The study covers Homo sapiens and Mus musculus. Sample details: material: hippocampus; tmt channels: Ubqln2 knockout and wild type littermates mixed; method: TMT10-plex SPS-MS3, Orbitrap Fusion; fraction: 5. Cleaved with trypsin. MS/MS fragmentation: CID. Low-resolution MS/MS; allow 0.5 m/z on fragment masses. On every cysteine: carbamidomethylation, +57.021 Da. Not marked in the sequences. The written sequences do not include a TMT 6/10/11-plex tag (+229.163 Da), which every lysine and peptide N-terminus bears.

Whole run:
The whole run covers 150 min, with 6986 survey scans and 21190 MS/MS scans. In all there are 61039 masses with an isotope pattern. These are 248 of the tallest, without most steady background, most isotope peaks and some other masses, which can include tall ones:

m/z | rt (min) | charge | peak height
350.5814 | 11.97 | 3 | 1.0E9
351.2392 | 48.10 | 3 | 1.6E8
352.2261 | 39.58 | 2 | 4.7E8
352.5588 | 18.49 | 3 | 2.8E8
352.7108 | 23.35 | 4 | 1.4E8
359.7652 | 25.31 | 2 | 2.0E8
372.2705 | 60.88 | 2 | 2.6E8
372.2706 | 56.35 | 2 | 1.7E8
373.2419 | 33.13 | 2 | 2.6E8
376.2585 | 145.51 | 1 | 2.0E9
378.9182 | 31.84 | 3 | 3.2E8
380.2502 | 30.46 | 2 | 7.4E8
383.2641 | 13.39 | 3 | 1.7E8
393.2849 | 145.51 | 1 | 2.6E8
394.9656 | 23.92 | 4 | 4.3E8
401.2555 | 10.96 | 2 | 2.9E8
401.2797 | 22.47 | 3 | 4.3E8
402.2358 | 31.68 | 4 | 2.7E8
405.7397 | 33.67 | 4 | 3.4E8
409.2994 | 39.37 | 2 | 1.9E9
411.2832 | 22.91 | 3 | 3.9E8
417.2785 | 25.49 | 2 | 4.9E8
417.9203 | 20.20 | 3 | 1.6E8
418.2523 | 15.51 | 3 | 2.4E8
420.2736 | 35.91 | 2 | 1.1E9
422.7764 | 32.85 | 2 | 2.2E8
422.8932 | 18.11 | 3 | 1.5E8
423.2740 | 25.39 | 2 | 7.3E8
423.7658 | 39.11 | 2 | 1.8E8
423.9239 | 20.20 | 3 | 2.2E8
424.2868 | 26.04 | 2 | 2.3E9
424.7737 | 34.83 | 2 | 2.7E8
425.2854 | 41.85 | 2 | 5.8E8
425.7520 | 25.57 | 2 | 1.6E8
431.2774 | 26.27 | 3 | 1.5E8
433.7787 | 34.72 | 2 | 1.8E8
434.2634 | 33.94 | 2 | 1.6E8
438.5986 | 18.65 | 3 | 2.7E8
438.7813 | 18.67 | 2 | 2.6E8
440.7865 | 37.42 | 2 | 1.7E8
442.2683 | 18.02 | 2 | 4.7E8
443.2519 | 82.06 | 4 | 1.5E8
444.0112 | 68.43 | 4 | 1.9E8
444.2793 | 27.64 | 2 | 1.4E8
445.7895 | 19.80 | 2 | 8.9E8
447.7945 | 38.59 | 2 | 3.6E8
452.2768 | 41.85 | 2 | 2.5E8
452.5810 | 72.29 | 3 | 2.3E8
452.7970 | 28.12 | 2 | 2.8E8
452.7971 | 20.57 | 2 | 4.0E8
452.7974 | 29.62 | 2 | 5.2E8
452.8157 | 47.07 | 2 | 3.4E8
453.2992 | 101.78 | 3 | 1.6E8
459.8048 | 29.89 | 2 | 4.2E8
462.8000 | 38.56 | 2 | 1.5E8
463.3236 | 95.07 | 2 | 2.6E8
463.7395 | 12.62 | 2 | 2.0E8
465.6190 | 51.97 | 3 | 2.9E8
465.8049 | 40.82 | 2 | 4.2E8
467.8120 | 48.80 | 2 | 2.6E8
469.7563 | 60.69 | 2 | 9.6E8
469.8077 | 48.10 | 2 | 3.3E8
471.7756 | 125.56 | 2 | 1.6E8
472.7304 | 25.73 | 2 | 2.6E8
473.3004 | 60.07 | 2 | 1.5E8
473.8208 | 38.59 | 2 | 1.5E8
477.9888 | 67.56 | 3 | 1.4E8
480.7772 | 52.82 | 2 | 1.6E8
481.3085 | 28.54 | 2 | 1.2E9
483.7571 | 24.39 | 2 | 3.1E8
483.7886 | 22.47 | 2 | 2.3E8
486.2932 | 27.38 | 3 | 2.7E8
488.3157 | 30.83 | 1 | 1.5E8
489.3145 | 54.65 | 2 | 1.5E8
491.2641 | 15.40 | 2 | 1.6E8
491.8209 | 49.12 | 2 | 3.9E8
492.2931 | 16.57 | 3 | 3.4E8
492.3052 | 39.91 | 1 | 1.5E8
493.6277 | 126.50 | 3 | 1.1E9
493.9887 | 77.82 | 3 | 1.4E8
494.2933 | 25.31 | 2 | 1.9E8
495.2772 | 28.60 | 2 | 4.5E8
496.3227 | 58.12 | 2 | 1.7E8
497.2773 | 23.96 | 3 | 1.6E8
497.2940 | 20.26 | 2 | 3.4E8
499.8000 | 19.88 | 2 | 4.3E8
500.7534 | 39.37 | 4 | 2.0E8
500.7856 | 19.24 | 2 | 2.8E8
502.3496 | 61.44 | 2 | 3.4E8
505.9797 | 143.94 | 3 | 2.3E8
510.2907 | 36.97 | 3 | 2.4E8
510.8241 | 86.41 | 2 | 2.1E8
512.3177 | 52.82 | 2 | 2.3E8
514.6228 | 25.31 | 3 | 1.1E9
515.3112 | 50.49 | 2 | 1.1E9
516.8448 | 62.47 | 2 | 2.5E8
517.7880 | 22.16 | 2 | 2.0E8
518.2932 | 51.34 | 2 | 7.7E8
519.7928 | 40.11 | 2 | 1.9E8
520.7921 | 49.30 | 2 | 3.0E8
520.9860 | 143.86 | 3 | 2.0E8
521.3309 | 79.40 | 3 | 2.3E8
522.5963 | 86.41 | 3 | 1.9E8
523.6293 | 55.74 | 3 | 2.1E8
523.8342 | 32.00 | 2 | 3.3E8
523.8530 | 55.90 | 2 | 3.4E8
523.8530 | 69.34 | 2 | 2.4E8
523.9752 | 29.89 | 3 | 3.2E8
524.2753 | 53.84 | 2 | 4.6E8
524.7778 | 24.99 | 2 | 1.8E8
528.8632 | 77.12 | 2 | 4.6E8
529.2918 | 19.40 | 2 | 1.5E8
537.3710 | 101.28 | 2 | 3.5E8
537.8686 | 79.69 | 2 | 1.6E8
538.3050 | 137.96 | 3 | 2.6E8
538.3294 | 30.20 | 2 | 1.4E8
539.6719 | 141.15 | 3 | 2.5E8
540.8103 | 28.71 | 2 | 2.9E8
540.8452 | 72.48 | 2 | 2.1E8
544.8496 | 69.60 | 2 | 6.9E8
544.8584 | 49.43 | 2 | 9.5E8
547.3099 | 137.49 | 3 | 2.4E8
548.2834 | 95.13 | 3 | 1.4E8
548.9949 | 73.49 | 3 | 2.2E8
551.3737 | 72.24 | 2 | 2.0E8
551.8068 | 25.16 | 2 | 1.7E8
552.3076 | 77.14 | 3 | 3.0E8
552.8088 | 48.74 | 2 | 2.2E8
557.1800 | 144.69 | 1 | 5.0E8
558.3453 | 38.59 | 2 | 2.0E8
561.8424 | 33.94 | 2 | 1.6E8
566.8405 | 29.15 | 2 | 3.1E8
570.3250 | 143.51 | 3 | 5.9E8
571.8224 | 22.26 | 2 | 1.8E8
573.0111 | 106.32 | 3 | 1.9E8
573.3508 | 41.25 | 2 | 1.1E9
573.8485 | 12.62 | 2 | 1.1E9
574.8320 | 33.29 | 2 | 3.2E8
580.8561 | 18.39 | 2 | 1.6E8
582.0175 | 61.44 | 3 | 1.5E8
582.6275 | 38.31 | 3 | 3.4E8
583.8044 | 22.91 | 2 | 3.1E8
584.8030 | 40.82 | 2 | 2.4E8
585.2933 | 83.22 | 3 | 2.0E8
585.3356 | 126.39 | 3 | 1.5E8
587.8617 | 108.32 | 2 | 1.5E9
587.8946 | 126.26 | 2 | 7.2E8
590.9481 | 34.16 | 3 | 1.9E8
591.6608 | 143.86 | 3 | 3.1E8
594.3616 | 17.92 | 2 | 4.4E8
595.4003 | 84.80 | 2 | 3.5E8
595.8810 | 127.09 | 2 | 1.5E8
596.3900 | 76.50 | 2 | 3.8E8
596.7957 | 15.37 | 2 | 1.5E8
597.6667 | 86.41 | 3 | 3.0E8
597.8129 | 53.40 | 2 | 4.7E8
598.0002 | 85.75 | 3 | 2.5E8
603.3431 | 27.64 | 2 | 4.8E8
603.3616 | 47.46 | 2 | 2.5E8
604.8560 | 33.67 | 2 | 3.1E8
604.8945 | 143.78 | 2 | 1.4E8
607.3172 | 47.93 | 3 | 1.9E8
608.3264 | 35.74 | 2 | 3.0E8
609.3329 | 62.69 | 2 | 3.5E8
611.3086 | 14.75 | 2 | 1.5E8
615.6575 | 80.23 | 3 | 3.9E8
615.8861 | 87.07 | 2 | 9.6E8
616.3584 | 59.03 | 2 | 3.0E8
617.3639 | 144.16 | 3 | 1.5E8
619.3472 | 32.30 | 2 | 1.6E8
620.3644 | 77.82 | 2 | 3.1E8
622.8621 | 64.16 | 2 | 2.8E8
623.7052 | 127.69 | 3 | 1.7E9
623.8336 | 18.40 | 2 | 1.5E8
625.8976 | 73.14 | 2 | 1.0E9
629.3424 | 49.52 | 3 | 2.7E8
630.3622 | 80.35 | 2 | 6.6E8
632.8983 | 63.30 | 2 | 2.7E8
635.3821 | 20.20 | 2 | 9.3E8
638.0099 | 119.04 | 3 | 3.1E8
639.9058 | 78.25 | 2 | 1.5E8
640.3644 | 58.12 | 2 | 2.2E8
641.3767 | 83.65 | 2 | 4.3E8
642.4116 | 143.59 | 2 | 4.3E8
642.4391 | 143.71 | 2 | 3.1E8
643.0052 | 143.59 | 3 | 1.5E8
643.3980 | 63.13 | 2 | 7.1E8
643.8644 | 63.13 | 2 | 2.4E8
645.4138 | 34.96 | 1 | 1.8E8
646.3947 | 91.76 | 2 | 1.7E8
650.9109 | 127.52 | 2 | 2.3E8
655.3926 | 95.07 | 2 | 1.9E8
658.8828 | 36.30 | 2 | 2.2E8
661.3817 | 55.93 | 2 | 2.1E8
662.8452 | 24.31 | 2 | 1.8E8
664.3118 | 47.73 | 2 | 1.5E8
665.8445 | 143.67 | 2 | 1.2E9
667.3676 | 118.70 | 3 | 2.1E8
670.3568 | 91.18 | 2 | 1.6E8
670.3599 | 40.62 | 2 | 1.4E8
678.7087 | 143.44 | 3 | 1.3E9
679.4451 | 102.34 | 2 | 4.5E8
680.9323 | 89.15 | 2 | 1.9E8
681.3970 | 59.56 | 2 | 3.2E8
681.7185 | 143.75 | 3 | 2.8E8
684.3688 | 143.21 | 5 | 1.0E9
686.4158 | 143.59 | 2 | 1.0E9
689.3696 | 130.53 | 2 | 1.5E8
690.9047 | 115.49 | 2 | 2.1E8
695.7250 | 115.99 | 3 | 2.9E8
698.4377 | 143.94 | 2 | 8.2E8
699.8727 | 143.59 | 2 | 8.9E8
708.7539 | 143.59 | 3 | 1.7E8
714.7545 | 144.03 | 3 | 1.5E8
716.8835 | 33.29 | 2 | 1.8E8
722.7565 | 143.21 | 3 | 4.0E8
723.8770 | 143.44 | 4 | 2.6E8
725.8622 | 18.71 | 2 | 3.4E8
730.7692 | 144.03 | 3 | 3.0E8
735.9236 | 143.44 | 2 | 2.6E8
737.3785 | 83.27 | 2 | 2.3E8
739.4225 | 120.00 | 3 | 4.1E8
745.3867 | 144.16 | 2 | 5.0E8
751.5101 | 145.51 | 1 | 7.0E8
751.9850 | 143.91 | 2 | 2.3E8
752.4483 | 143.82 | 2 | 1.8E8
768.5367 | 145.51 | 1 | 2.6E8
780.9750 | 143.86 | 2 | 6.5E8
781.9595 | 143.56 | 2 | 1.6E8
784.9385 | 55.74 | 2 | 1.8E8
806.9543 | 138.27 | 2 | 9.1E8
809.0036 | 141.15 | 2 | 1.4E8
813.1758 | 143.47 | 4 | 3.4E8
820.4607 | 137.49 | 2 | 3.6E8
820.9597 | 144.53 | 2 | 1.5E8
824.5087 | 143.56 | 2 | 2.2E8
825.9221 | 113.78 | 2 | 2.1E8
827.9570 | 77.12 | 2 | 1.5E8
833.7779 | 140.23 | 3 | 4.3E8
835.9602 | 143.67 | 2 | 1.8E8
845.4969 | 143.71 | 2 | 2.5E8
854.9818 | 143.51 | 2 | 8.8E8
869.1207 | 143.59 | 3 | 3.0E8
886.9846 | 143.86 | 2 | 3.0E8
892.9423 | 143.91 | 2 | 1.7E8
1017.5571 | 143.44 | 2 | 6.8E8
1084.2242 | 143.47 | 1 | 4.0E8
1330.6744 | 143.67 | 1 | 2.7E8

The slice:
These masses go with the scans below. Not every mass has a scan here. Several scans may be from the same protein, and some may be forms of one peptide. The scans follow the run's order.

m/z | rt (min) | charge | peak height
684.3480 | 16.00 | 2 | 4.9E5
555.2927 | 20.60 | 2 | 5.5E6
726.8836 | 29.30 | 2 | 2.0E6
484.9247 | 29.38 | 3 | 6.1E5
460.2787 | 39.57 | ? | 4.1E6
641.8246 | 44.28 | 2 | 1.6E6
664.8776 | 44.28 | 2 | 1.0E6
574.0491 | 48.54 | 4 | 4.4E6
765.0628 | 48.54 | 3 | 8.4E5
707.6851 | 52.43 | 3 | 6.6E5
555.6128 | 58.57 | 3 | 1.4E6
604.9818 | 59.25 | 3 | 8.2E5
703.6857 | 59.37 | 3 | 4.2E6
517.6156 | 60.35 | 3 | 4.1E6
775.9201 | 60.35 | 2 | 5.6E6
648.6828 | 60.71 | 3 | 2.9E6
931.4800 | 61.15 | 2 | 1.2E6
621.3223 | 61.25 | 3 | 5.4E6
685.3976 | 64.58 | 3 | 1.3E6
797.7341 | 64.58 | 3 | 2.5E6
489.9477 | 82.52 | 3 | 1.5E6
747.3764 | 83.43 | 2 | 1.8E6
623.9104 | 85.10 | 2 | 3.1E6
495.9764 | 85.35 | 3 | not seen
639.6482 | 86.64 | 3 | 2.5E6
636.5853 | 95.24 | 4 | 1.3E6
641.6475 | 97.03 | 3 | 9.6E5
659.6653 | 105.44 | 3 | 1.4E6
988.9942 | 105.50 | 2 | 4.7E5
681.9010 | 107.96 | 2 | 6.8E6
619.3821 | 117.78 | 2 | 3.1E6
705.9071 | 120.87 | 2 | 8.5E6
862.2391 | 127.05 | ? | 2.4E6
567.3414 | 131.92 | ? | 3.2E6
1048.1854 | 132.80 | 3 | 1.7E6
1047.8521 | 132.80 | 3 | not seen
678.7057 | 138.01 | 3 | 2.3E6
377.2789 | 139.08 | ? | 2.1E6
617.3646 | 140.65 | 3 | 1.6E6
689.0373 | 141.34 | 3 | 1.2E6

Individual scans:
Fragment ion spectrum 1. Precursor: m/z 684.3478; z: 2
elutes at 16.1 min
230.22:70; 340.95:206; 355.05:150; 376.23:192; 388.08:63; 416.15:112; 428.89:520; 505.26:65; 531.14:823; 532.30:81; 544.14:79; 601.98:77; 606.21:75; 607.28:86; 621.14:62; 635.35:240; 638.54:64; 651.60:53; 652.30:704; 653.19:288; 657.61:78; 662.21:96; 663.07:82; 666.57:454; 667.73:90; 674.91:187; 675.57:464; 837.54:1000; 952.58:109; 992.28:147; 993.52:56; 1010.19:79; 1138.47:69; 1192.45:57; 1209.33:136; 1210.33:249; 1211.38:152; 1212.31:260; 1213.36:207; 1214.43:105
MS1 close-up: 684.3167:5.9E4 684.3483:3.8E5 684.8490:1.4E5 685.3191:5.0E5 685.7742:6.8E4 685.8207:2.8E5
Assignment: GEDACTEK
Match confidence: 99%
Source protein: Regulator of G-protein signaling 20 (Rgs20, E9Q720)
Marked peaks: 376.23 y1; 505.26 y2; 606.21 y3; 837.54 y5; 952.58 y6; 416.15 b2; 531.14 b3; 992.28 b7; 388.08 a2; 675.57 prec-H2O^2+; 532.30 b3 M+1

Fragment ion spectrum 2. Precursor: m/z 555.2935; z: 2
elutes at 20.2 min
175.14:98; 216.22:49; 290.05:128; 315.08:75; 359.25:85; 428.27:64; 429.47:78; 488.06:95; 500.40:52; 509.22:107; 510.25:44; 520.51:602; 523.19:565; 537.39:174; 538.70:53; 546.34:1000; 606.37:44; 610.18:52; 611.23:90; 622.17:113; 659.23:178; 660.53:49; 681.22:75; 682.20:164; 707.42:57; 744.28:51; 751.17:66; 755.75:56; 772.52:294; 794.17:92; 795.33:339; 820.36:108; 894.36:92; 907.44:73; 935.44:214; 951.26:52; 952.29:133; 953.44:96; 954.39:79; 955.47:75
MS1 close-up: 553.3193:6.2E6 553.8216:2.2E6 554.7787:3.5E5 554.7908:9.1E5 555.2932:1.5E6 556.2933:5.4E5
Assignment: EEGNLYR
Match confidence: 95%
Source protein: Protein misato homolog 1 (Msto1, Q2YDW2)
Marked peaks: 175.14 y1; 622.17 y5; 751.17 y6; 359.25 b1; 488.06 b2; 659.23 b4; 772.52 b5; 935.44 b6; 907.44 a6; 546.34 prec-H2O^2+

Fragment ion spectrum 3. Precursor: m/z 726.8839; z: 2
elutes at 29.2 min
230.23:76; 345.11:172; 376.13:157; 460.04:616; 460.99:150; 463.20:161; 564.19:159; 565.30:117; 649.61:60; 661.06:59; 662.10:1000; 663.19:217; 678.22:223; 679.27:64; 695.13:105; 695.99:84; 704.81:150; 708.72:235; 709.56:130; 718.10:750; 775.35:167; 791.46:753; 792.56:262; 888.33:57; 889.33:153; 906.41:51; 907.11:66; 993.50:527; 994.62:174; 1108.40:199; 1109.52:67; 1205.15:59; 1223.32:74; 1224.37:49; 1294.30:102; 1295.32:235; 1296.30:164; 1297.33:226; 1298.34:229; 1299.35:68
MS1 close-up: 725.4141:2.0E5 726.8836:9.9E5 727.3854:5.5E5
Assignment: DDSDINTSK
Match confidence: 99%
Source protein: SH3 and PX domain-containing protein 2A (Sh3pxd2a, O89032)
Marked peaks: 376.13 y1; 463.20 y2; 564.19 y3; 678.22 y4; 791.46 y5; 906.41 y6; 993.50 y7; 1108.40 y8; 345.11 b1; 460.04 b2; 662.10 b4; 775.35 b5; 889.33 b6; 888.33 y6-H2O; 718.10 prec-H2O^2+; 460.99 b2 M+1; 663.19 b4 M+1; 679.27 y4 M+1; 792.56 y5 M+1; 994.62 y7 M+1; 1109.52 y8 M+1

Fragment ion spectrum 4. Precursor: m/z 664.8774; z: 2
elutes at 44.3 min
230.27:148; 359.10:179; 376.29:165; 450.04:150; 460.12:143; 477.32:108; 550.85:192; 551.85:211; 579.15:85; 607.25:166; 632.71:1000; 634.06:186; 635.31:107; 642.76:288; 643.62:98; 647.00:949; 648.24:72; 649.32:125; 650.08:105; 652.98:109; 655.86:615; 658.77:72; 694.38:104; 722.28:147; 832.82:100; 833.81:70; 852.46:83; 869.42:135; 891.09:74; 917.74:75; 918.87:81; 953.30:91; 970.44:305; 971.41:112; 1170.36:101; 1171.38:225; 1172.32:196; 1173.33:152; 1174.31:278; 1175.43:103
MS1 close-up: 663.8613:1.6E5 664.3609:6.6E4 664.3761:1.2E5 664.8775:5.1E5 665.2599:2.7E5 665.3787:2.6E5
Assignment: ETFSSATK
Match confidence: 99%
Source protein: Xyloside xylosyltransferase 1 (Xxylt1, Q3U4G3)
Marked peaks: 376.29 y1; 477.32 y2; 635.31 y4; 722.28 y5; 869.42 y6; 970.44 y7; 359.10 b1; 460.12 b2; 607.25 b3; 694.38 b4; 579.15 a3; 852.46 b6 or y6-NH3; 655.86 prec-H2O^2+; 971.41 y7 M+1

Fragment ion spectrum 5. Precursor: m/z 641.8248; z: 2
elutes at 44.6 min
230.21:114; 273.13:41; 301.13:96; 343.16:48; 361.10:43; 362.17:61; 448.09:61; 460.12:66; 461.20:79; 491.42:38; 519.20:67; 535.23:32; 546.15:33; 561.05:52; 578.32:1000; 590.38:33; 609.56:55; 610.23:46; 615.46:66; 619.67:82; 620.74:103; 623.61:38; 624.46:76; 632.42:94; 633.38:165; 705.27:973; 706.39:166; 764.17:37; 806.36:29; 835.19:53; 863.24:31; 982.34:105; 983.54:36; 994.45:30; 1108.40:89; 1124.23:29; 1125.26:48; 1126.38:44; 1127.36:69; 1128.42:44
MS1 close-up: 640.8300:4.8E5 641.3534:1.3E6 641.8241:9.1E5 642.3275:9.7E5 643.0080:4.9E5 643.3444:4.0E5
Assignment: AFAADTGMNR
Match confidence: 99%
Source protein: WD repeat and FYVE domain-containing protein 3 (Wdfy3, Q6VNB8)
Marked peaks: 578.32 y5; 764.17 y7; 835.19 y8; 982.34 y9; 301.13 b1; 448.09 b2; 519.20 b3; 590.38 b4; 705.27 b5; 806.36 b6; 863.24 b7; 994.45 b8; 1108.40 b9; 460.12 y4-NH3; 561.05 y5-NH3; 273.13 a1; 632.42 prec-H2O^2+; 706.39 b5 M+1; 983.54 y9 M+1

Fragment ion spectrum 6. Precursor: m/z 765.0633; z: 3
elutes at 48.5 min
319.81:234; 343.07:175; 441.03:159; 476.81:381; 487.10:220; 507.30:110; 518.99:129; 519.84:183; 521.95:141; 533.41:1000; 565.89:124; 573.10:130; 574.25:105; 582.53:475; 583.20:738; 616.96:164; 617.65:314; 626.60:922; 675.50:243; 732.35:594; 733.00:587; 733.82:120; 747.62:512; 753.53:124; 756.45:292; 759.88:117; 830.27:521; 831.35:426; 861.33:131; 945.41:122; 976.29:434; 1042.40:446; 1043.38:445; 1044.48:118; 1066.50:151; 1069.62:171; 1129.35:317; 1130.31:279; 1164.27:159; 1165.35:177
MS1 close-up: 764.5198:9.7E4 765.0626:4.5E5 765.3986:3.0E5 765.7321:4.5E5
Assignment: HRDGGEALVSPDGTVTEAPR
Match confidence: 99%
Source protein: Putative adenosylhomocysteinase 3 (Ahcyl2, Q68FL4)
Marked peaks: 343.07 y3; 573.10 y5; 830.27 y8; 945.41 y9; 1042.40 y10; 521.95 y10^2+; 1129.35 y11; 319.81 b3^2+; 441.03 b6^2+; 476.81 b7^2+; 533.41 b8^2+; 1164.27 b9; 583.20 b9^2+; 626.60 b10^2+; 732.35 b12^2+; 861.33 b15^2+; 976.29 b17^2+; 1130.31 y11 M+1

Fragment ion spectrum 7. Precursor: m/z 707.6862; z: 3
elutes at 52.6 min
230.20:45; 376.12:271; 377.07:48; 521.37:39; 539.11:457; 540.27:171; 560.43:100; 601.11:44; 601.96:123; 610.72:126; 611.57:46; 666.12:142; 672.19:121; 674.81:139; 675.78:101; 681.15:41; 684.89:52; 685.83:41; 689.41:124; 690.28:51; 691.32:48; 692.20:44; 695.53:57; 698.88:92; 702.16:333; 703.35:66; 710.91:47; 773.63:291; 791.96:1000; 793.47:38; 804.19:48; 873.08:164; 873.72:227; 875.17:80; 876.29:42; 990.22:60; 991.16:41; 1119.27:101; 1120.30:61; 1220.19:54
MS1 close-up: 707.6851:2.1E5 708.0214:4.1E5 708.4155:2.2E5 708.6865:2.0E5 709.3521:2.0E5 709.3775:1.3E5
Assignment: QETTDADETQAYYK
Match confidence: 99%
Source protein: Ermin (Ermn, Q5EBJ4)
Marked peaks: 376.12 y1; 539.11 y2; 702.16 y3; 804.19 b5; 875.17 b6; 990.22 b7; 1119.27 b8; 560.43 b8^2+; 1220.19 b9; 610.72 b9^2+; 674.81 b10^2+; 791.96 b12^2+; 873.08 b13^2+; 672.19 b4-NH3; 601.96 b9-H2O^2+ or b9-NH3^2+; 666.12 b10-H2O^2+ or b10-NH3^2+; 377.07 y1 M+1; 540.27 y2 M+1; 703.35 y3 M+1; 876.29 b6 M+1; 991.16 b7 M+1; 1120.30 b8 M+1

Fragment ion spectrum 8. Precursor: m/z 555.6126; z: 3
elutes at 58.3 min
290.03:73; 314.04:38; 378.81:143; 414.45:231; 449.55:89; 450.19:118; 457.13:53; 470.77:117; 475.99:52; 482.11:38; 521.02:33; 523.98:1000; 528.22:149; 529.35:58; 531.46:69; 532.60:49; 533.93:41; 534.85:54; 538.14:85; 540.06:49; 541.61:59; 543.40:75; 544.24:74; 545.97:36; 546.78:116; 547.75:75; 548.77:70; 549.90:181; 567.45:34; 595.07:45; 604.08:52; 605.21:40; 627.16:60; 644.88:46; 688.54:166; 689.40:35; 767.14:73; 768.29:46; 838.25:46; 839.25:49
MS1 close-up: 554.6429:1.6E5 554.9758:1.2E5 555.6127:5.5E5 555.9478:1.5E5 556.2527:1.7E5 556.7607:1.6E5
Assignment: LFHEAAYQADDR
Match confidence: 99%
Source protein: Anion exchange protein 3 (Slc4a3, P16283)
Marked peaks: 290.03 y2; 475.99 y4; 604.08 y5; 767.14 y6; 838.25 y7; 627.16 b3; 314.04 b3^2+; 378.81 b4^2+; 414.45 b5^2+; 450.19 b6^2+; 688.54 b10^2+; 768.29 y6 M+1

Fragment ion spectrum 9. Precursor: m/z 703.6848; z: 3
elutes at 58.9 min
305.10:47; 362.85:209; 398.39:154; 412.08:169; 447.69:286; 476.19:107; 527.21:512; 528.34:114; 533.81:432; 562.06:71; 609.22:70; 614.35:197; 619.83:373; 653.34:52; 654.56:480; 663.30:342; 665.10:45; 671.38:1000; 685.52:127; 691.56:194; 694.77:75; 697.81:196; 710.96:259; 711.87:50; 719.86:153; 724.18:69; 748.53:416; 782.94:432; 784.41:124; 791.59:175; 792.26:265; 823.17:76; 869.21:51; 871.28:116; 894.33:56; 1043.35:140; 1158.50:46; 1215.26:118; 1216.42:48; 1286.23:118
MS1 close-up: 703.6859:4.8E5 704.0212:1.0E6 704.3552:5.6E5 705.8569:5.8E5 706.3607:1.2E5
Assignment: EIHDVAGDGDSLGSPGPTR
Match confidence: 99%
Source protein: Centrosomal protein of 170 kDa protein B (Cep170b, Q80U49)
Marked peaks: 527.21 y5; 614.35 y6; 671.38 y7; 784.41 y8; 871.28 y9; 1043.35 y11; 1158.50 y12; 1215.26 y13; 609.22 b3; 305.10 b3^2+; 724.18 b4; 362.85 b4^2+; 823.17 b5; 894.33 b6; 447.69 b6^2+; 476.19 b7^2+; 533.81 b8^2+; 562.06 b9^2+; 619.83 b10^2+; 663.30 b11^2+; 719.86 b12^2+; 748.53 b13^2+; 792.26 b14^2+; 869.21 b16^2+; 653.34 y7-H2O; 710.96 b12-H2O^2+; 782.94 b14-H2O^2+; 412.08 b5^2+ or y4-H2O; 697.81 prec-H2O^3+; 528.34 y5 M+1; 1216.42 y13 M+1

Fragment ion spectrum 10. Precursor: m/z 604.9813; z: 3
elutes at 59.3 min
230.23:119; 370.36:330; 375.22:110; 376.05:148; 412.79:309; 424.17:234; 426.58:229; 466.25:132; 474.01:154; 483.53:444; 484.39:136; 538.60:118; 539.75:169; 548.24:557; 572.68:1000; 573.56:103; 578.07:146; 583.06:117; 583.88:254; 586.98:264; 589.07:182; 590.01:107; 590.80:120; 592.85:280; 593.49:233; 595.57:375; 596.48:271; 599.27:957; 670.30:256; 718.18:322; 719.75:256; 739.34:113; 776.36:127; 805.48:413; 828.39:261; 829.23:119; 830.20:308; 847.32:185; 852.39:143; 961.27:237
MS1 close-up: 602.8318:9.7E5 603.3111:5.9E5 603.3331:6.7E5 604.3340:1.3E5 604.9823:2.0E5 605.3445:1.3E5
Assignment: VHSEGLNEEDVISR
Match confidence: 99%
Source protein: Afadin- and alpha-actinin-binding protein (Ssx2ip, Q8VC66)
Marked peaks: 375.22 y3; 474.01 y4; 589.07 y5; 718.18 y6; 847.32 y7; 424.17 y7^2+; 961.27 y8; 466.25 b2; 739.34 b5; 370.36 b5^2+; 852.39 b6; 426.58 b6^2+; 483.53 b7^2+; 548.24 b8^2+; 670.30 b10^2+; 719.75 b11^2+; 776.36 b12^2+

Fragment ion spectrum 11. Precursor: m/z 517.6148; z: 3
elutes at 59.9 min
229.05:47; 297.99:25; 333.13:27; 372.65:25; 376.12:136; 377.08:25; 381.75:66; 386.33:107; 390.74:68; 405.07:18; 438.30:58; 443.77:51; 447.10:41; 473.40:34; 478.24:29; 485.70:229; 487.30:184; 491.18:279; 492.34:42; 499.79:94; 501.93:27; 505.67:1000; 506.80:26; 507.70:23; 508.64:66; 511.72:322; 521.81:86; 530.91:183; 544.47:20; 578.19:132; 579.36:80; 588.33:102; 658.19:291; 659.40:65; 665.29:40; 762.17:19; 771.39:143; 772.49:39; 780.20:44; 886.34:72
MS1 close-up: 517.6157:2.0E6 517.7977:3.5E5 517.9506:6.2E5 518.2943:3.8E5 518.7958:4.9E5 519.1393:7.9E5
Assignment: EEGIIDSSDK
Match confidence: 99%
Source protein: Eukaryotic translation initiation factor 5 (Eif5, P59325)
Marked peaks: 376.12 y1; 491.18 y2; 578.19 y3; 665.29 y4; 333.13 y4^2+; 780.20 y5; 390.74 y5^2+; 447.10 y6^2+; 658.19 b4; 771.39 b5; 386.33 b5^2+; 886.34 b6; 443.77 b6^2+; 487.30 b7^2+; 530.91 b8^2+; 588.33 b9^2+; 478.24 b7-H2O^2+; 521.81 b8-H2O^2+; 511.72 prec-H2O^3+; 492.34 y2 M+1; 772.49 b5 M+1

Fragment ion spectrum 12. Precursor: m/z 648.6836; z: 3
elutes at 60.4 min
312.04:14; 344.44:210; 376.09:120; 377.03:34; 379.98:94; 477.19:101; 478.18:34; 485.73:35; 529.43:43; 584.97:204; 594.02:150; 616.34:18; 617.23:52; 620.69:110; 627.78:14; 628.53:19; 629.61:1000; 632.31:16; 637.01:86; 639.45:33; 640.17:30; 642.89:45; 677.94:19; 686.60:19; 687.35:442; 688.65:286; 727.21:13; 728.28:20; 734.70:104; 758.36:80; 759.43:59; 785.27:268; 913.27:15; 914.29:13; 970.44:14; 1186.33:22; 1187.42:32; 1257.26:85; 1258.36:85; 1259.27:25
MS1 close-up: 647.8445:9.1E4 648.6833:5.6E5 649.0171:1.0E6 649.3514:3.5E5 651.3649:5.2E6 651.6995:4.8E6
Assignment: EAPAEGEGSEAPITK
Match confidence: 99%
Source protein: SH3 and PX domain-containing protein 2A (Sh3pxd2a, O89032)
Marked peaks: 376.09 y1; 477.19 y2; 687.35 y4; 344.44 y4^2+; 758.36 y5; 379.98 y5^2+; 913.27 b7; 970.44 b8; 485.73 b8^2+; 529.43 b9^2+; 1186.33 b10; 594.02 b10^2+; 629.61 b11^2+; 734.70 b13^2+; 785.27 b14^2+; 620.69 b11-H2O^2+ or b11-NH3^2+; 642.89 prec-H2O^3+; 377.03 y1 M+1; 478.18 y2 M+1

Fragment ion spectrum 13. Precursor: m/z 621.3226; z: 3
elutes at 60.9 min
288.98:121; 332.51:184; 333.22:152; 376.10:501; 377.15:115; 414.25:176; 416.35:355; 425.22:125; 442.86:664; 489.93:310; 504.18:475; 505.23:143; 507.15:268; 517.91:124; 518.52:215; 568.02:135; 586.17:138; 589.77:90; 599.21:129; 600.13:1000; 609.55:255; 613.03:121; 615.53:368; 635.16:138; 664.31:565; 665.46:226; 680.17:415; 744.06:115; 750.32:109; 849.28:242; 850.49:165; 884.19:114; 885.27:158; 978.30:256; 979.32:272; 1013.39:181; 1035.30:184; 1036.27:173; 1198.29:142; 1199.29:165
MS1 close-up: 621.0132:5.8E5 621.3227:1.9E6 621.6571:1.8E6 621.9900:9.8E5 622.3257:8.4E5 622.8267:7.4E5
Assignment: YGQATVEGYCQK
Match confidence: 99%
Source protein: Phosphoacetylglucosamine mutase (Pgm3, Q9CYR6)
Marked peaks: 376.10 y1; 504.18 y2; 664.31 y3; 332.51 y3^2+; 414.25 y4^2+; 884.19 y5; 442.86 y5^2+; 1013.39 y6; 507.15 y6^2+; 750.32 b5; 849.28 b6; 425.22 b6^2+; 978.30 b7; 489.93 b7^2+; 1035.30 b8; 518.52 b8^2+; 1198.29 b9; 600.13 b9^2+; 680.17 b10^2+; 744.06 b11^2+; 416.35 b6-H2O^2+; 615.53 prec-H2O^3+; 377.15 y1 M+1; 505.23 y2 M+1; 665.46 y3 M+1

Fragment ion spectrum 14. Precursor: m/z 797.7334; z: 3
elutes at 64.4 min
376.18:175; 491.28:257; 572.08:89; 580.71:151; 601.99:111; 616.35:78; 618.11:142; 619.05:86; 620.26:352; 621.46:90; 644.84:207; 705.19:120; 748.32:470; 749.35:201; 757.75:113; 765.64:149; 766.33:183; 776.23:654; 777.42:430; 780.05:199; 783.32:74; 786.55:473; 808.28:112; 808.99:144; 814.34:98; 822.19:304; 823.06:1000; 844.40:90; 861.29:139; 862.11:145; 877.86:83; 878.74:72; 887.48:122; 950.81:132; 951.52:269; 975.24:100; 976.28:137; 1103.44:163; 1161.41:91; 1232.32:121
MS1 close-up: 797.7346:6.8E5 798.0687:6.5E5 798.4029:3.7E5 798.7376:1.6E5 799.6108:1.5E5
Assignment: CEVSAPTEQGQNLQEDK
Match confidence: 99%
Source protein: Junctional adhesion molecule B (Jam2, Q9JI59)
Marked peaks: 376.18 y1; 491.28 y2; 620.26 y3; 748.32 y4; 861.29 y5; 975.24 y6; 580.71 y8^2+; 808.28 y12^2+; 887.48 y14^2+; 618.11 b3; 705.19 b4; 776.23 b5; 616.35 b9^2+; 766.33 b12^2+; 822.19 b13^2+; 950.81 b15^2+; 644.84 y9^2+ or b10^2+; 844.40 y5-NH3 or y13^2+; 1103.44 y7 or b8; 621.46 y3 M+1; 749.35 y4 M+1

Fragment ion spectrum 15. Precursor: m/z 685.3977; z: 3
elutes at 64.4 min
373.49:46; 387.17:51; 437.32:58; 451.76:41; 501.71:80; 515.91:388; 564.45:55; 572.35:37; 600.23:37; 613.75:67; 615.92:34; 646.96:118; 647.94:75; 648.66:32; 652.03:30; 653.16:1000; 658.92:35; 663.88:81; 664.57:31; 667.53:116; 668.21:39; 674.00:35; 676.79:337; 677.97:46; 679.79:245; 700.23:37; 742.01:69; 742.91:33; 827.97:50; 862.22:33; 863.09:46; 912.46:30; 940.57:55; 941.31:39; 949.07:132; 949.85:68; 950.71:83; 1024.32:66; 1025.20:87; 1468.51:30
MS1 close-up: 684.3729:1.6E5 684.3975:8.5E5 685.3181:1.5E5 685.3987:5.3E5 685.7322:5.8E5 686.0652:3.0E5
Assignment: KGEQEPVQQLGAVGR
Match confidence: 99%
Source protein: Immunoglobulin superfamily member 1 (Igsf1, Q7TQA1)
Marked peaks: 572.35 y6; 700.23 y7; 387.17 b3^2+; 515.91 b5^2+; 564.45 b6^2+; 613.75 b7^2+; 742.01 b9^2+; 940.57 b14^2+; 679.79 prec-H2O^3+

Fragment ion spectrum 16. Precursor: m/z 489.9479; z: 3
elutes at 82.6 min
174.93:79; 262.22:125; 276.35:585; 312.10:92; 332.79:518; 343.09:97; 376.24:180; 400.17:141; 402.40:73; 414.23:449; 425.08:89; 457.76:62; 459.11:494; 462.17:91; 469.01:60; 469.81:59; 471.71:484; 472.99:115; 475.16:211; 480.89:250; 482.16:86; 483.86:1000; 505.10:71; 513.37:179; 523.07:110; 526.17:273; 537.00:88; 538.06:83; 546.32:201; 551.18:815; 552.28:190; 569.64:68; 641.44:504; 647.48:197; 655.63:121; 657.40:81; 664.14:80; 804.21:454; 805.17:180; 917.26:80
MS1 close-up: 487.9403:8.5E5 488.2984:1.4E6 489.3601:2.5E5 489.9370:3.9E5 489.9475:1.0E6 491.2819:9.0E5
Assignment: LAHLYDTLHR
Match confidence: 99%
Source protein: Dedicator of cytokinesis protein 9 (Dock9, Q8BIK4)
Marked peaks: 174.93 y1; 312.10 y2; 425.08 y3; 526.17 y4; 641.44 y5; 804.21 y6; 402.40 y6^2+; 917.26 y7; 459.11 y7^2+; 343.09 b1; 551.18 b3; 276.35 b3^2+; 664.14 b4; 332.79 b4^2+; 471.71 b6^2+; 647.48 b9^2+; 513.37 b7-H2O^2+; 569.64 b8-H2O^2+; 414.23 b2 or b5^2+; 483.86 prec-H2O^3+; 552.28 b3 M+1; 805.17 y6 M+1

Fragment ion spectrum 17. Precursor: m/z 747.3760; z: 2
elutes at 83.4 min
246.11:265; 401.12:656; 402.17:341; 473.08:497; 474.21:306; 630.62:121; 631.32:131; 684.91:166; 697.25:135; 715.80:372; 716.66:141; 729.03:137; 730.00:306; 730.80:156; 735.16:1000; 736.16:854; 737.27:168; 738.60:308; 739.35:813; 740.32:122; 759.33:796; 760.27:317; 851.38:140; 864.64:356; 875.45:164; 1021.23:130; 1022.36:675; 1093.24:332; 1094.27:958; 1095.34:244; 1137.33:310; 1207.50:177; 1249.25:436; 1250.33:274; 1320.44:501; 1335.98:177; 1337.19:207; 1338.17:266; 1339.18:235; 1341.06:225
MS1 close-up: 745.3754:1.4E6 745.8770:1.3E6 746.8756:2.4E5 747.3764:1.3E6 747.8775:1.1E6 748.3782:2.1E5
Assignment: QDFDENDILR
Match confidence: 90%
Source protein: Eukaryotic translation initiation factor 5B (Eif5b, Q05D44)
Marked peaks: 401.12 y3; 759.33 y6; 1021.23 y8; 473.08 b2; 735.16 b4; 1093.24 b7; 738.60 prec-H2O^2+; 760.27 y6 M+1

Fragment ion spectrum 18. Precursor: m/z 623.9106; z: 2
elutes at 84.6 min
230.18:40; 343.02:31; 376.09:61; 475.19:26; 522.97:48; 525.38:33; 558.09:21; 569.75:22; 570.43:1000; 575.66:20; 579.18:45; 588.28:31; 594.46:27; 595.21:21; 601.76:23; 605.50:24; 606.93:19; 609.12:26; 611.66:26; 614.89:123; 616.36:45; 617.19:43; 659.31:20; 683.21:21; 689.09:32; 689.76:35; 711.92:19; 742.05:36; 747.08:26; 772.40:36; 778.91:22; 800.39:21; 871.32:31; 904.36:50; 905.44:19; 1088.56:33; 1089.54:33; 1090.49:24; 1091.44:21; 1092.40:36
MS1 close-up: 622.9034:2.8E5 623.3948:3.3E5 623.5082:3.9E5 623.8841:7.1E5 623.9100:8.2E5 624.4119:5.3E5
Assignment: LSQTLVK
Match confidence: 95%
Source protein: Centrosomal protein of 170 kDa protein B (Cep170b, Q80U49)
Marked peaks: 376.09 y1; 475.19 y2; 588.28 y3; 904.36 y6; 343.02 b1; 558.09 b3; 659.31 b4; 772.40 b5; 871.32 b6; 570.43 y3-H2O; 800.39 y5-NH3; 614.89 prec-H2O^2+; 905.44 y6 M+1

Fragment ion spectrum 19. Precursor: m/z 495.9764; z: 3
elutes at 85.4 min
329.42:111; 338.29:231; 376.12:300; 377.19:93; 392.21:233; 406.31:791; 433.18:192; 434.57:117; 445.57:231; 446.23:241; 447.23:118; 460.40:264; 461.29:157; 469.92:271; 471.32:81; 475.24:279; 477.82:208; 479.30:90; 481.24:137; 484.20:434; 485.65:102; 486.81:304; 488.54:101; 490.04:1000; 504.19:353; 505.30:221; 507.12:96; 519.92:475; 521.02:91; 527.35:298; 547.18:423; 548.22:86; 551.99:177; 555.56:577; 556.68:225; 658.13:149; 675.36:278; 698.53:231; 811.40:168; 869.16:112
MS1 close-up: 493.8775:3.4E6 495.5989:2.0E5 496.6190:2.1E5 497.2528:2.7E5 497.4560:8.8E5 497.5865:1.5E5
Assignment: LIQNIQNGK
Match confidence: 98%
Source protein: Protein misato homolog 1 (Msto1, Q2YDW2)
Marked peaks: 376.12 y1; 433.18 y2; 547.18 y3; 675.36 y4; 338.29 y4^2+; 698.53 b4; 811.40 b5; 406.31 b5^2+; 527.35 b7^2+; 555.56 b8^2+; 490.04 prec-H2O^3+; 377.19 y1 M+1; 548.22 y3 M+1

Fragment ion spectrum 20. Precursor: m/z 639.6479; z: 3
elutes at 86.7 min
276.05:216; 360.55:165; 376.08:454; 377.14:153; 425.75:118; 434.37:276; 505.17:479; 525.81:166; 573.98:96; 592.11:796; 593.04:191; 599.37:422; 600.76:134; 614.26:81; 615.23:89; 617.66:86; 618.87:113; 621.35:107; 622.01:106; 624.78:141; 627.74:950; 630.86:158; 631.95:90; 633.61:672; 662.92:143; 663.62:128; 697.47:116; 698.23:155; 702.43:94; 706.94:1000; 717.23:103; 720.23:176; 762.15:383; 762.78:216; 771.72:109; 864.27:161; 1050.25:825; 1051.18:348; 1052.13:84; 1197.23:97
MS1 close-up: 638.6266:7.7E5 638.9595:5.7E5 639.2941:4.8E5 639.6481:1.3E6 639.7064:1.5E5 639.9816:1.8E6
Assignment: EGADDFGEFQSEK
Match confidence: 99%
Source protein: Synergin gamma (Synrg, Q5SV85)
Marked peaks: 376.08 y1; 505.17 y2; 592.11 y3; 720.23 y4; 360.55 y4^2+; 434.37 y5^2+; 600.76 y8^2+; 717.23 b5; 864.27 b6; 1050.25 b8; 525.81 b8^2+; 1197.23 b9; 599.37 b9^2+; 663.62 b10^2+; 706.94 b11^2+; 762.15 b12-H2O^2+; 633.61 prec-H2O^3+; 377.14 y1 M+1; 593.04 y3 M+1; 1051.18 b8 M+1

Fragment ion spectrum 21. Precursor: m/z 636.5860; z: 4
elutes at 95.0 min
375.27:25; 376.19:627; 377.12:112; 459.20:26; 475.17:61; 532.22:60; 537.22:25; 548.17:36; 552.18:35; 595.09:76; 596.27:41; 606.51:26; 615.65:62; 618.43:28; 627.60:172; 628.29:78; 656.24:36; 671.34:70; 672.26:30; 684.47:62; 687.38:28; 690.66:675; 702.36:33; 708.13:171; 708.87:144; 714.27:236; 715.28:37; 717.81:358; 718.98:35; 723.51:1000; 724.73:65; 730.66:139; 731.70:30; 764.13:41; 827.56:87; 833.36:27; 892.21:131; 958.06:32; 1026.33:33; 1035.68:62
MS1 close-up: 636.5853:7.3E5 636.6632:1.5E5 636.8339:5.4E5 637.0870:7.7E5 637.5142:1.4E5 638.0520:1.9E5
Assignment: STIGVMVTASHNPEEDNGVK
Match confidence: 99%
Source protein: Phosphoacetylglucosamine mutase (Pgm3, Q9CYR6)
Marked peaks: 376.19 y1; 475.17 y2; 532.22 y3; 684.47 y10^2+; 687.38 b5; 714.27 b12^2+; 827.56 b14^2+; 892.21 b15^2+; 628.29 y4-H2O; 377.12 y1 M+1

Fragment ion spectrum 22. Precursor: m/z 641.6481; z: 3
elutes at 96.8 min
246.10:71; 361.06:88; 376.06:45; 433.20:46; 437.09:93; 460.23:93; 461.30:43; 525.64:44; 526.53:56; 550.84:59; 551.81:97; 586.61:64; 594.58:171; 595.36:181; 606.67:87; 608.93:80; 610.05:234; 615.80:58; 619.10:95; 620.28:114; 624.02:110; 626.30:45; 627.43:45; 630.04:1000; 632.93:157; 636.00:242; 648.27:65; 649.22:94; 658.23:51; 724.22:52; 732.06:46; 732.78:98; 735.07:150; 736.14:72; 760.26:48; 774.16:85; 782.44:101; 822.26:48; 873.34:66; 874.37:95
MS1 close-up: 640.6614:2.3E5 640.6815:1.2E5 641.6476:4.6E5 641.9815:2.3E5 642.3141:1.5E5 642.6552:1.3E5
Assignment: INMN[Deamidated]GINNSSGMVDAR
Match confidence: 80%
Could also be: IN[Deamidated]MNGINNSSGMVDAR 15%
Too few site-determining ions to place the modification firmly.
Source protein: Ubiquitin-conjugating enzyme E2 variant 2 (Ube2v2, Q9D2M8)
Marked peaks for the first candidate: 246.10 y2; 361.06 y3; 460.23 y4; 648.27 y6; 822.26 y8; 525.64 y10^2+; 760.26 b5; 873.34 b6; 594.58 b9^2+; 732.78 b12^2+

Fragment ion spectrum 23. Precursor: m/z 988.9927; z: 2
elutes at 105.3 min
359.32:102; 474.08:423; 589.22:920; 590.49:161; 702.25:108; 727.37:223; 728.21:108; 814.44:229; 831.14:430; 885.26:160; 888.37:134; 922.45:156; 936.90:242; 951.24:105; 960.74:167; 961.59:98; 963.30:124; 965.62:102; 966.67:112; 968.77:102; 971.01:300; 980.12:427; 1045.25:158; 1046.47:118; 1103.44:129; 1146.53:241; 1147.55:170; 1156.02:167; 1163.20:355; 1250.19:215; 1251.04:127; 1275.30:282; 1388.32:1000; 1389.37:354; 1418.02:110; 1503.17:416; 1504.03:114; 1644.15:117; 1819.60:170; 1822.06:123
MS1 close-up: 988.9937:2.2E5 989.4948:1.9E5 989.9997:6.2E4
Assignment: EDDLETCASPALLTGR
Match confidence: 99%
Source protein: Leucine-rich repeat and fibronectin type-III domain-containing protein 5 (Lrfn5, Q8BXA0)
Marked peaks: 727.37 y7; 814.44 y8; 885.26 y9; 1045.25 y10; 1146.53 y11; 1275.30 y12; 1388.32 y13; 474.08 b2; 589.22 b3; 702.25 b4; 831.14 b5; 1163.20 b8; 1250.19 b9; 980.12 prec-H2O^2+; 728.21 y7 M+1; 1147.55 y11 M+1; 1251.04 b9 M+1; 1389.37 y13 M+1

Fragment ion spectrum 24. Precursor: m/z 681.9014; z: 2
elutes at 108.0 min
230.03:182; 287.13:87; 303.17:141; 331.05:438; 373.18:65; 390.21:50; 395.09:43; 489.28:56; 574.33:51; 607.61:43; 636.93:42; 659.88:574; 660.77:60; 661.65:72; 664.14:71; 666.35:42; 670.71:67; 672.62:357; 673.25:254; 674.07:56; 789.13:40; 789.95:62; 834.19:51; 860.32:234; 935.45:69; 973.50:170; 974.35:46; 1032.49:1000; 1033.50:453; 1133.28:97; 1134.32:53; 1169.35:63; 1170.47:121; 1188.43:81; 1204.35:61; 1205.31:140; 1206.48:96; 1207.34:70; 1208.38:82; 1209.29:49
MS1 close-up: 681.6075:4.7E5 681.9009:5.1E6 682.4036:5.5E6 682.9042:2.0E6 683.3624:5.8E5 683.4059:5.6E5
Assignment: TPTFLALSQR
Match confidence: 99%
Source protein: NACHT and WD repeat domain-containing protein 2 (Nwd2, Q6P5U7)
Marked peaks: 390.21 y3; 574.33 y5; 935.45 y8; 1032.49 y9; 331.05 b1; 860.32 b6; 973.50 b7; 1188.43 b9; 373.18 y3-NH3; 1170.47 b9-H2O; 303.17 y2 or a1; 672.62 prec-H2O^2+; 974.35 b7 M+1; 1033.50 y9 M+1

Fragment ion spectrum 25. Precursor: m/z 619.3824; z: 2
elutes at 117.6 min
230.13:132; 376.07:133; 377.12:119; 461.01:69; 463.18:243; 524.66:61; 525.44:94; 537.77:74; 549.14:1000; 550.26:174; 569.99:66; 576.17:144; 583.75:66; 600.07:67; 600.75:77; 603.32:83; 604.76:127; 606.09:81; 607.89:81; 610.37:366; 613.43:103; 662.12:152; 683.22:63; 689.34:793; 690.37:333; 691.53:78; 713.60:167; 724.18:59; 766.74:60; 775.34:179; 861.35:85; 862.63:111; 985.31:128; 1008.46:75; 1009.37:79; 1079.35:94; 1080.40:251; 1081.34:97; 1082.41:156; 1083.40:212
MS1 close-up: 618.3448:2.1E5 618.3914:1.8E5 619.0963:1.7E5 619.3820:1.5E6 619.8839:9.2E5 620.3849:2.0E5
Assignment: FGDLISK
Match confidence: 98%
Source protein: Anion exchange protein 3 (Slc4a3, P16283)
Marked peaks: 376.07 y1; 463.18 y2; 576.17 y3; 689.34 y4; 861.35 y6; 377.12 b1; 549.14 b3; 662.12 b4; 775.34 b5; 610.37 prec-H2O^2+; 550.26 b3 M+1; 690.37 y4 M+1

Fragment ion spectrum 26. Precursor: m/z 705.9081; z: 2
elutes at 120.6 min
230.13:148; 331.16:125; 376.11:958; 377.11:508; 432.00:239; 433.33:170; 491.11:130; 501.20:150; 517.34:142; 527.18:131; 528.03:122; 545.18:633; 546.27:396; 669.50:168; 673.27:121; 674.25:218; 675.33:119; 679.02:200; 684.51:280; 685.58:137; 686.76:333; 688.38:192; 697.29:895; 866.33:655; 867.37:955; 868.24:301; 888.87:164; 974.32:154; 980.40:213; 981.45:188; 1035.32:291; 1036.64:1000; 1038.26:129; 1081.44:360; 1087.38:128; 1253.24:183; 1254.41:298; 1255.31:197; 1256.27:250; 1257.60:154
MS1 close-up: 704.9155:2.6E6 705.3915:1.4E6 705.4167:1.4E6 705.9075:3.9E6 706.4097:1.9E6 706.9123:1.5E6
Assignment: TTLPMFDK
Match confidence: 95%
Source protein: Branched-chain-amino-acid aminotransferase, cytosolic (Bcat1, P24288)
Marked peaks: 376.11 y1; 491.11 y2; 866.33 y5; 331.16 b1; 432.00 b2; 545.18 b3; 1035.32 b7; 527.18 b3-H2O; 517.34 a3

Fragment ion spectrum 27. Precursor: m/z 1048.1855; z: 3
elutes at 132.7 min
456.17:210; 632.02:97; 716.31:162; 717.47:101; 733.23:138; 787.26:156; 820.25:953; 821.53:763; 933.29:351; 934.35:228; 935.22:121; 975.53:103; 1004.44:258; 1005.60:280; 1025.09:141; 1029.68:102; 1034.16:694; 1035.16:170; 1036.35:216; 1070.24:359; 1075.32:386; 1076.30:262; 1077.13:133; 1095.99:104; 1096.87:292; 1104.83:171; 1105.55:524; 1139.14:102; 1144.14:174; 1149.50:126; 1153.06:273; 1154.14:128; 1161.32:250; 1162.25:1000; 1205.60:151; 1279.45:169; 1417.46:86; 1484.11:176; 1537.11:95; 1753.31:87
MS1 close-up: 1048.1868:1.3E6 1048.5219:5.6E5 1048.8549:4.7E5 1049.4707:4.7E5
Assignment: ILPYASTSSEGSNSTDNIAALSTEQEAR via the M+1 peak
Match confidence: 75%
Could also be: ILPYASTSSEGSN[Deamidated]STDNIAALSTEQEAR 10%
The 1 Da shift has two readings: isotope or deamidation.
Source protein: NHS-like protein 2 (Nhsl2, B1AXH1)
Marked peaks for the first candidate: 632.02 y5; 733.23 y6; 820.25 y7; 933.29 y8; 1004.44 y9; 1075.32 y10; 1417.46 y13; 456.17 b2; 716.31 b4; 787.26 b5; 975.53 b7; 1149.50 b9; 1034.16 b18^2+; 1104.83 b20^2+; 1161.32 b21^2+; 1205.60 b22^2+; 1484.11 b27^2+; 1025.09 b18-H2O^2+; 1095.99 b20-H2O^2+; 934.35 y8 M+1; 1076.30 y10 M+1

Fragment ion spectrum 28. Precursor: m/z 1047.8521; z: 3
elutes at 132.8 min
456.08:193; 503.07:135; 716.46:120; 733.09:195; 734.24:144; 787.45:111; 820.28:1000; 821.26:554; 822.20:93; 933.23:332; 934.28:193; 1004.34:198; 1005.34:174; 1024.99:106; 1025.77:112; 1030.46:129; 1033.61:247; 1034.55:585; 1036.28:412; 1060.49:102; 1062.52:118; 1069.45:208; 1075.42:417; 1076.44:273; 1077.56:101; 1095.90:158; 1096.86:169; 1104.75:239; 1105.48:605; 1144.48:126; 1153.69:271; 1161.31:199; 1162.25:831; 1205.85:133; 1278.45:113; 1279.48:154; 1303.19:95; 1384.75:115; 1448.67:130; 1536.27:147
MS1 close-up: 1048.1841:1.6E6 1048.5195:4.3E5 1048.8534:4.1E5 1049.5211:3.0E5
Assignment: ILPYASTSSEGSNSTDNIAALSTEQEAR
Match confidence: 90%
Source protein: NHS-like protein 2 (Nhsl2, B1AXH1)
Marked peaks: 503.07 y4; 733.09 y6; 820.28 y7; 933.23 y8; 1004.34 y9; 1075.42 y10; 456.08 b2; 716.46 b4; 787.45 b5; 1062.52 b8; 1278.45 b10; 1069.45 b19^2+; 1105.48 b20^2+; 1161.31 b21^2+; 1448.67 b26^2+; 1024.99 b18-H2O^2+; 1060.49 b19-H2O^2+; 1095.90 b20-H2O^2+; 821.26 y7 M+1; 934.28 y8 M+1; 1076.44 y10 M+1

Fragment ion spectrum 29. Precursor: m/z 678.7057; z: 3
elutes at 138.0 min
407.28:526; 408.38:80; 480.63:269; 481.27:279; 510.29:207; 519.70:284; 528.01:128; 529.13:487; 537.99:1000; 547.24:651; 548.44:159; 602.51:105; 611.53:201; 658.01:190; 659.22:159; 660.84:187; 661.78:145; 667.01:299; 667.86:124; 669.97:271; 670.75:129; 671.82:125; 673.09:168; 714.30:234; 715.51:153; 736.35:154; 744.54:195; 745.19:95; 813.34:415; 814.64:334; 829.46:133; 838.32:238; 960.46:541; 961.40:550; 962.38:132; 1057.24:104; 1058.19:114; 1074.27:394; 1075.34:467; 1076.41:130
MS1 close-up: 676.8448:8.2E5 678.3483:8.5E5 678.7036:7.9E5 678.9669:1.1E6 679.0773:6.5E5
Assignment: ISAVNVFPSNTQPFQR
Match confidence: 90%
Source protein: WD repeat and FYVE domain-containing protein 3 (Wdfy3, Q6VNB8)
Marked peaks: 547.24 y4; 537.99 y9^2+; 611.53 y10^2+; 660.84 y11^2+; 714.30 b5; 813.34 b6; 407.28 b6^2+; 960.46 b7; 744.54 b12^2+; 529.13 y4-H2O or b8^2+

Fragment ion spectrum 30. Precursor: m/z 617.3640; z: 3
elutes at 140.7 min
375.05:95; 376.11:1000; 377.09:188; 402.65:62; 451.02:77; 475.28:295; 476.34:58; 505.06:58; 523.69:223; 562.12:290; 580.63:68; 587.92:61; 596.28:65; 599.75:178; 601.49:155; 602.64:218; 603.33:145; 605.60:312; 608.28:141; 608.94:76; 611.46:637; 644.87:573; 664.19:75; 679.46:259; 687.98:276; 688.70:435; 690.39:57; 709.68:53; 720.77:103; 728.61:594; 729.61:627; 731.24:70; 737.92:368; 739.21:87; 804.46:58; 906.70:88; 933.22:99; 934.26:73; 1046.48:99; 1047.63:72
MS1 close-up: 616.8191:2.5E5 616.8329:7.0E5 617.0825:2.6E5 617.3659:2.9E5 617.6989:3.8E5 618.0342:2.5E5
Assignment: QFLLSDINQSVK
Match confidence: 99%
Source protein: Phenylalanine--tRNA ligase, mitochondrial (Fars2, Q99M01)
Marked peaks: 376.11 y1; 475.28 y2; 562.12 y3; 690.39 y4; 804.46 y5; 402.65 y5^2+; 505.06 b2; 731.24 b4; 933.22 b6; 1046.48 b7; 523.69 b7^2+; 580.63 b8^2+; 644.87 b9^2+; 688.70 b10^2+; 737.92 b11^2+; 679.46 b10-H2O^2+; 728.61 b11-H2O^2+; 611.46 prec-H2O^3+; 377.09 y1 M+1; 476.34 y2 M+1; 934.26 b6 M+1; 1047.63 b7 M+1

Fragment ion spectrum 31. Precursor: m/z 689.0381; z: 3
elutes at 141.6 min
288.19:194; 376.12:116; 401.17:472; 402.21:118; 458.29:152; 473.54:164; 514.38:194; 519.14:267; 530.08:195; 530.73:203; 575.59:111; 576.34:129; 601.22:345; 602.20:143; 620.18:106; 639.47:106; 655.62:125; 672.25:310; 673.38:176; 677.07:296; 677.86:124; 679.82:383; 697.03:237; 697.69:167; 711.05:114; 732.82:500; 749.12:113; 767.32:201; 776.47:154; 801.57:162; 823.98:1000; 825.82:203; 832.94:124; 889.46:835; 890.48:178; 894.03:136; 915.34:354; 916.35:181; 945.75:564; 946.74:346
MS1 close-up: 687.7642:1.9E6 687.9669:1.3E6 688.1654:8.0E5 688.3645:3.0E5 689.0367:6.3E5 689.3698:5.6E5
Assignment: YQVEQCINEASIIIR
Match confidence: 99%
Source protein: Spermatid perinuclear RNA-binding protein (Strbp, Q91WM1)
Marked peaks: 288.19 y2; 401.17 y3; 514.38 y4; 601.22 y5; 672.25 y6; 801.57 y7; 915.34 y8; 458.29 y8^2+; 620.18 b3; 749.12 b4; 575.59 b7^2+; 697.69 b9^2+; 732.82 b10^2+; 776.47 b11^2+; 832.94 b12^2+; 889.46 b13^2+; 945.75 b14^2+; 767.32 b11-H2O^2+; 823.98 b12-H2O^2+; 402.21 y3 M+1; 673.38 y6 M+1; 916.35 y8 M+1

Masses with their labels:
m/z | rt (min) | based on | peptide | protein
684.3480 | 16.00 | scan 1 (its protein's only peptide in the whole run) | GEDACTEK | Rgs20 (rests on one peptide)
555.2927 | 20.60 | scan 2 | EEGNLYR | Msto1
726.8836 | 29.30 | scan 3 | DDSDINTSK | Sh3pxd2a
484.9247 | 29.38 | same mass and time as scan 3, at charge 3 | DDSDINTSK | Sh3pxd2a
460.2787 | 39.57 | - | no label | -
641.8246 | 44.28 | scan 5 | AFAADTGMNR | Wdfy3
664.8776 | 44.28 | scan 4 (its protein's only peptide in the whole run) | ETFSSATK | Xxylt1 (rests on one peptide)
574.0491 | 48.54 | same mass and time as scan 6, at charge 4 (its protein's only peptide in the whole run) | HRDGGEALVSPDGTVTEAPR | Ahcyl2 (rests on one peptide)
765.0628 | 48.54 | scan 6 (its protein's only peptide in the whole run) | HRDGGEALVSPDGTVTEAPR | Ahcyl2 (rests on one peptide)
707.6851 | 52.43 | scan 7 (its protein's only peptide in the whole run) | QETTDADETQAYYK | Ermn (rests on one peptide)
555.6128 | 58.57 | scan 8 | LFHEAAYQADDR | Slc4a3
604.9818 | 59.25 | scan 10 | VHSEGLNEEDVISR | Ssx2ip
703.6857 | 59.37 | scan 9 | EIHDVAGDGDSLGSPGPTR | Cep170b
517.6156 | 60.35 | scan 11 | EEGIIDSSDK | Eif5
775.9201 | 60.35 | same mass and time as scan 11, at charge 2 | EEGIIDSSDK | Eif5
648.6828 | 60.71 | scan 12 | EAPAEGEGSEAPITK | Sh3pxd2a
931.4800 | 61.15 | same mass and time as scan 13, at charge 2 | YGQATVEGYCQK | Pgm3
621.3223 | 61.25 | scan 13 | YGQATVEGYCQK | Pgm3
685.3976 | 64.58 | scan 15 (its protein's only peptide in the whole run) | KGEQEPVQQLGAVGR | Igsf1 (rests on one peptide)
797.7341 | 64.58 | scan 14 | CEVSAPTEQGQNLQEDK | Jam2
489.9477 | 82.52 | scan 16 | LAHLYDTLHR | Dock9
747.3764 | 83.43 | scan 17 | QDFDENDILR | Eif5b
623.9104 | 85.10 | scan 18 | LSQTLVK | Cep170b
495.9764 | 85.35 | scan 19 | LIQNIQNGK | Msto1
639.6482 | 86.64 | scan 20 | EGADDFGEFQSEK | Synrg
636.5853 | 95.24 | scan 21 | STIGVMVTASHNPEEDNGVK | Pgm3
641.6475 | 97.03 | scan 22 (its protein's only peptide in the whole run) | INMN[Deamidated]GINNSSGMVDAR (site uncertain) | Ube2v2 (rests on one peptide)
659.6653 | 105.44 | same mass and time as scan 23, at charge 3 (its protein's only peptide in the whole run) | EDDLETCASPALLTGR | Lrfn5 (rests on one peptide)
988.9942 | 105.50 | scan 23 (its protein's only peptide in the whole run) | EDDLETCASPALLTGR | Lrfn5 (rests on one peptide)
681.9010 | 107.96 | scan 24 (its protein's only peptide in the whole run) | TPTFLALSQR | Nwd2 (rests on one peptide)
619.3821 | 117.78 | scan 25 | FGDLISK | Slc4a3
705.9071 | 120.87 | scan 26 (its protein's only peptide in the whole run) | TTLPMFDK | Bcat1 (rests on one peptide)
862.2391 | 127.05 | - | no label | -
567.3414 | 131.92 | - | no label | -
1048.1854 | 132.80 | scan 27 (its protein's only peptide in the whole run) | ILPYASTSSEGSNSTDNIAALSTEQEAR via the M+1 peak (uncertain) | Nhsl2 (rests on one peptide)
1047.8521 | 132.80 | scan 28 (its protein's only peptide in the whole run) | ILPYASTSSEGSNSTDNIAALSTEQEAR | Nhsl2 (rests on one peptide)
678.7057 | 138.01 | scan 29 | ISAVNVFPSNTQPFQR | Wdfy3
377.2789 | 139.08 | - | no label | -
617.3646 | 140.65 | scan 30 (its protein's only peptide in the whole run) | QFLLSDINQSVK | Fars2 (rests on one peptide)
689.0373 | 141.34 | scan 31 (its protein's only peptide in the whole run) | YQVEQCINEASIIIR | Strbp (rests on one peptide)

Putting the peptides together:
- Scans 2 and 19: 2 peptides of Protein misato homolog 1 (Msto1, Q2YDW2). These scans cover residues 81-87 and 135-143 of its 556 residues.
- Scans 3 and 12: 2 peptides of SH3 and PX domain-containing protein 2A (Sh3pxd2a, O89032). These scans cover residues 228-236 and 360-374 of its 1124 residues.
- Scans 5 and 29: 2 peptides of WD repeat and FYVE domain-containing protein 3 (Wdfy3, Q6VNB8). These scans cover residues 731-746 and 1930-1939 of its 3508 residues.
- Scans 8 and 25: 2 peptides of Anion exchange protein 3 (Slc4a3, P16283). These scans cover residues 47-53 and 582-593 of its 1227 residues.
- Scans 9 and 18: 2 peptides of Centrosomal protein of 170 kDa protein B (Cep170b, Q80U49). These scans cover residues 1314-1320 and 1328-1346 of its 1574 residues.
- Scans 13 and 21: 2 peptides of Phosphoacetylglucosamine mutase (Pgm3, Q9CYR6). These scans cover residues 55-74 and 175-186 of its 542 residues.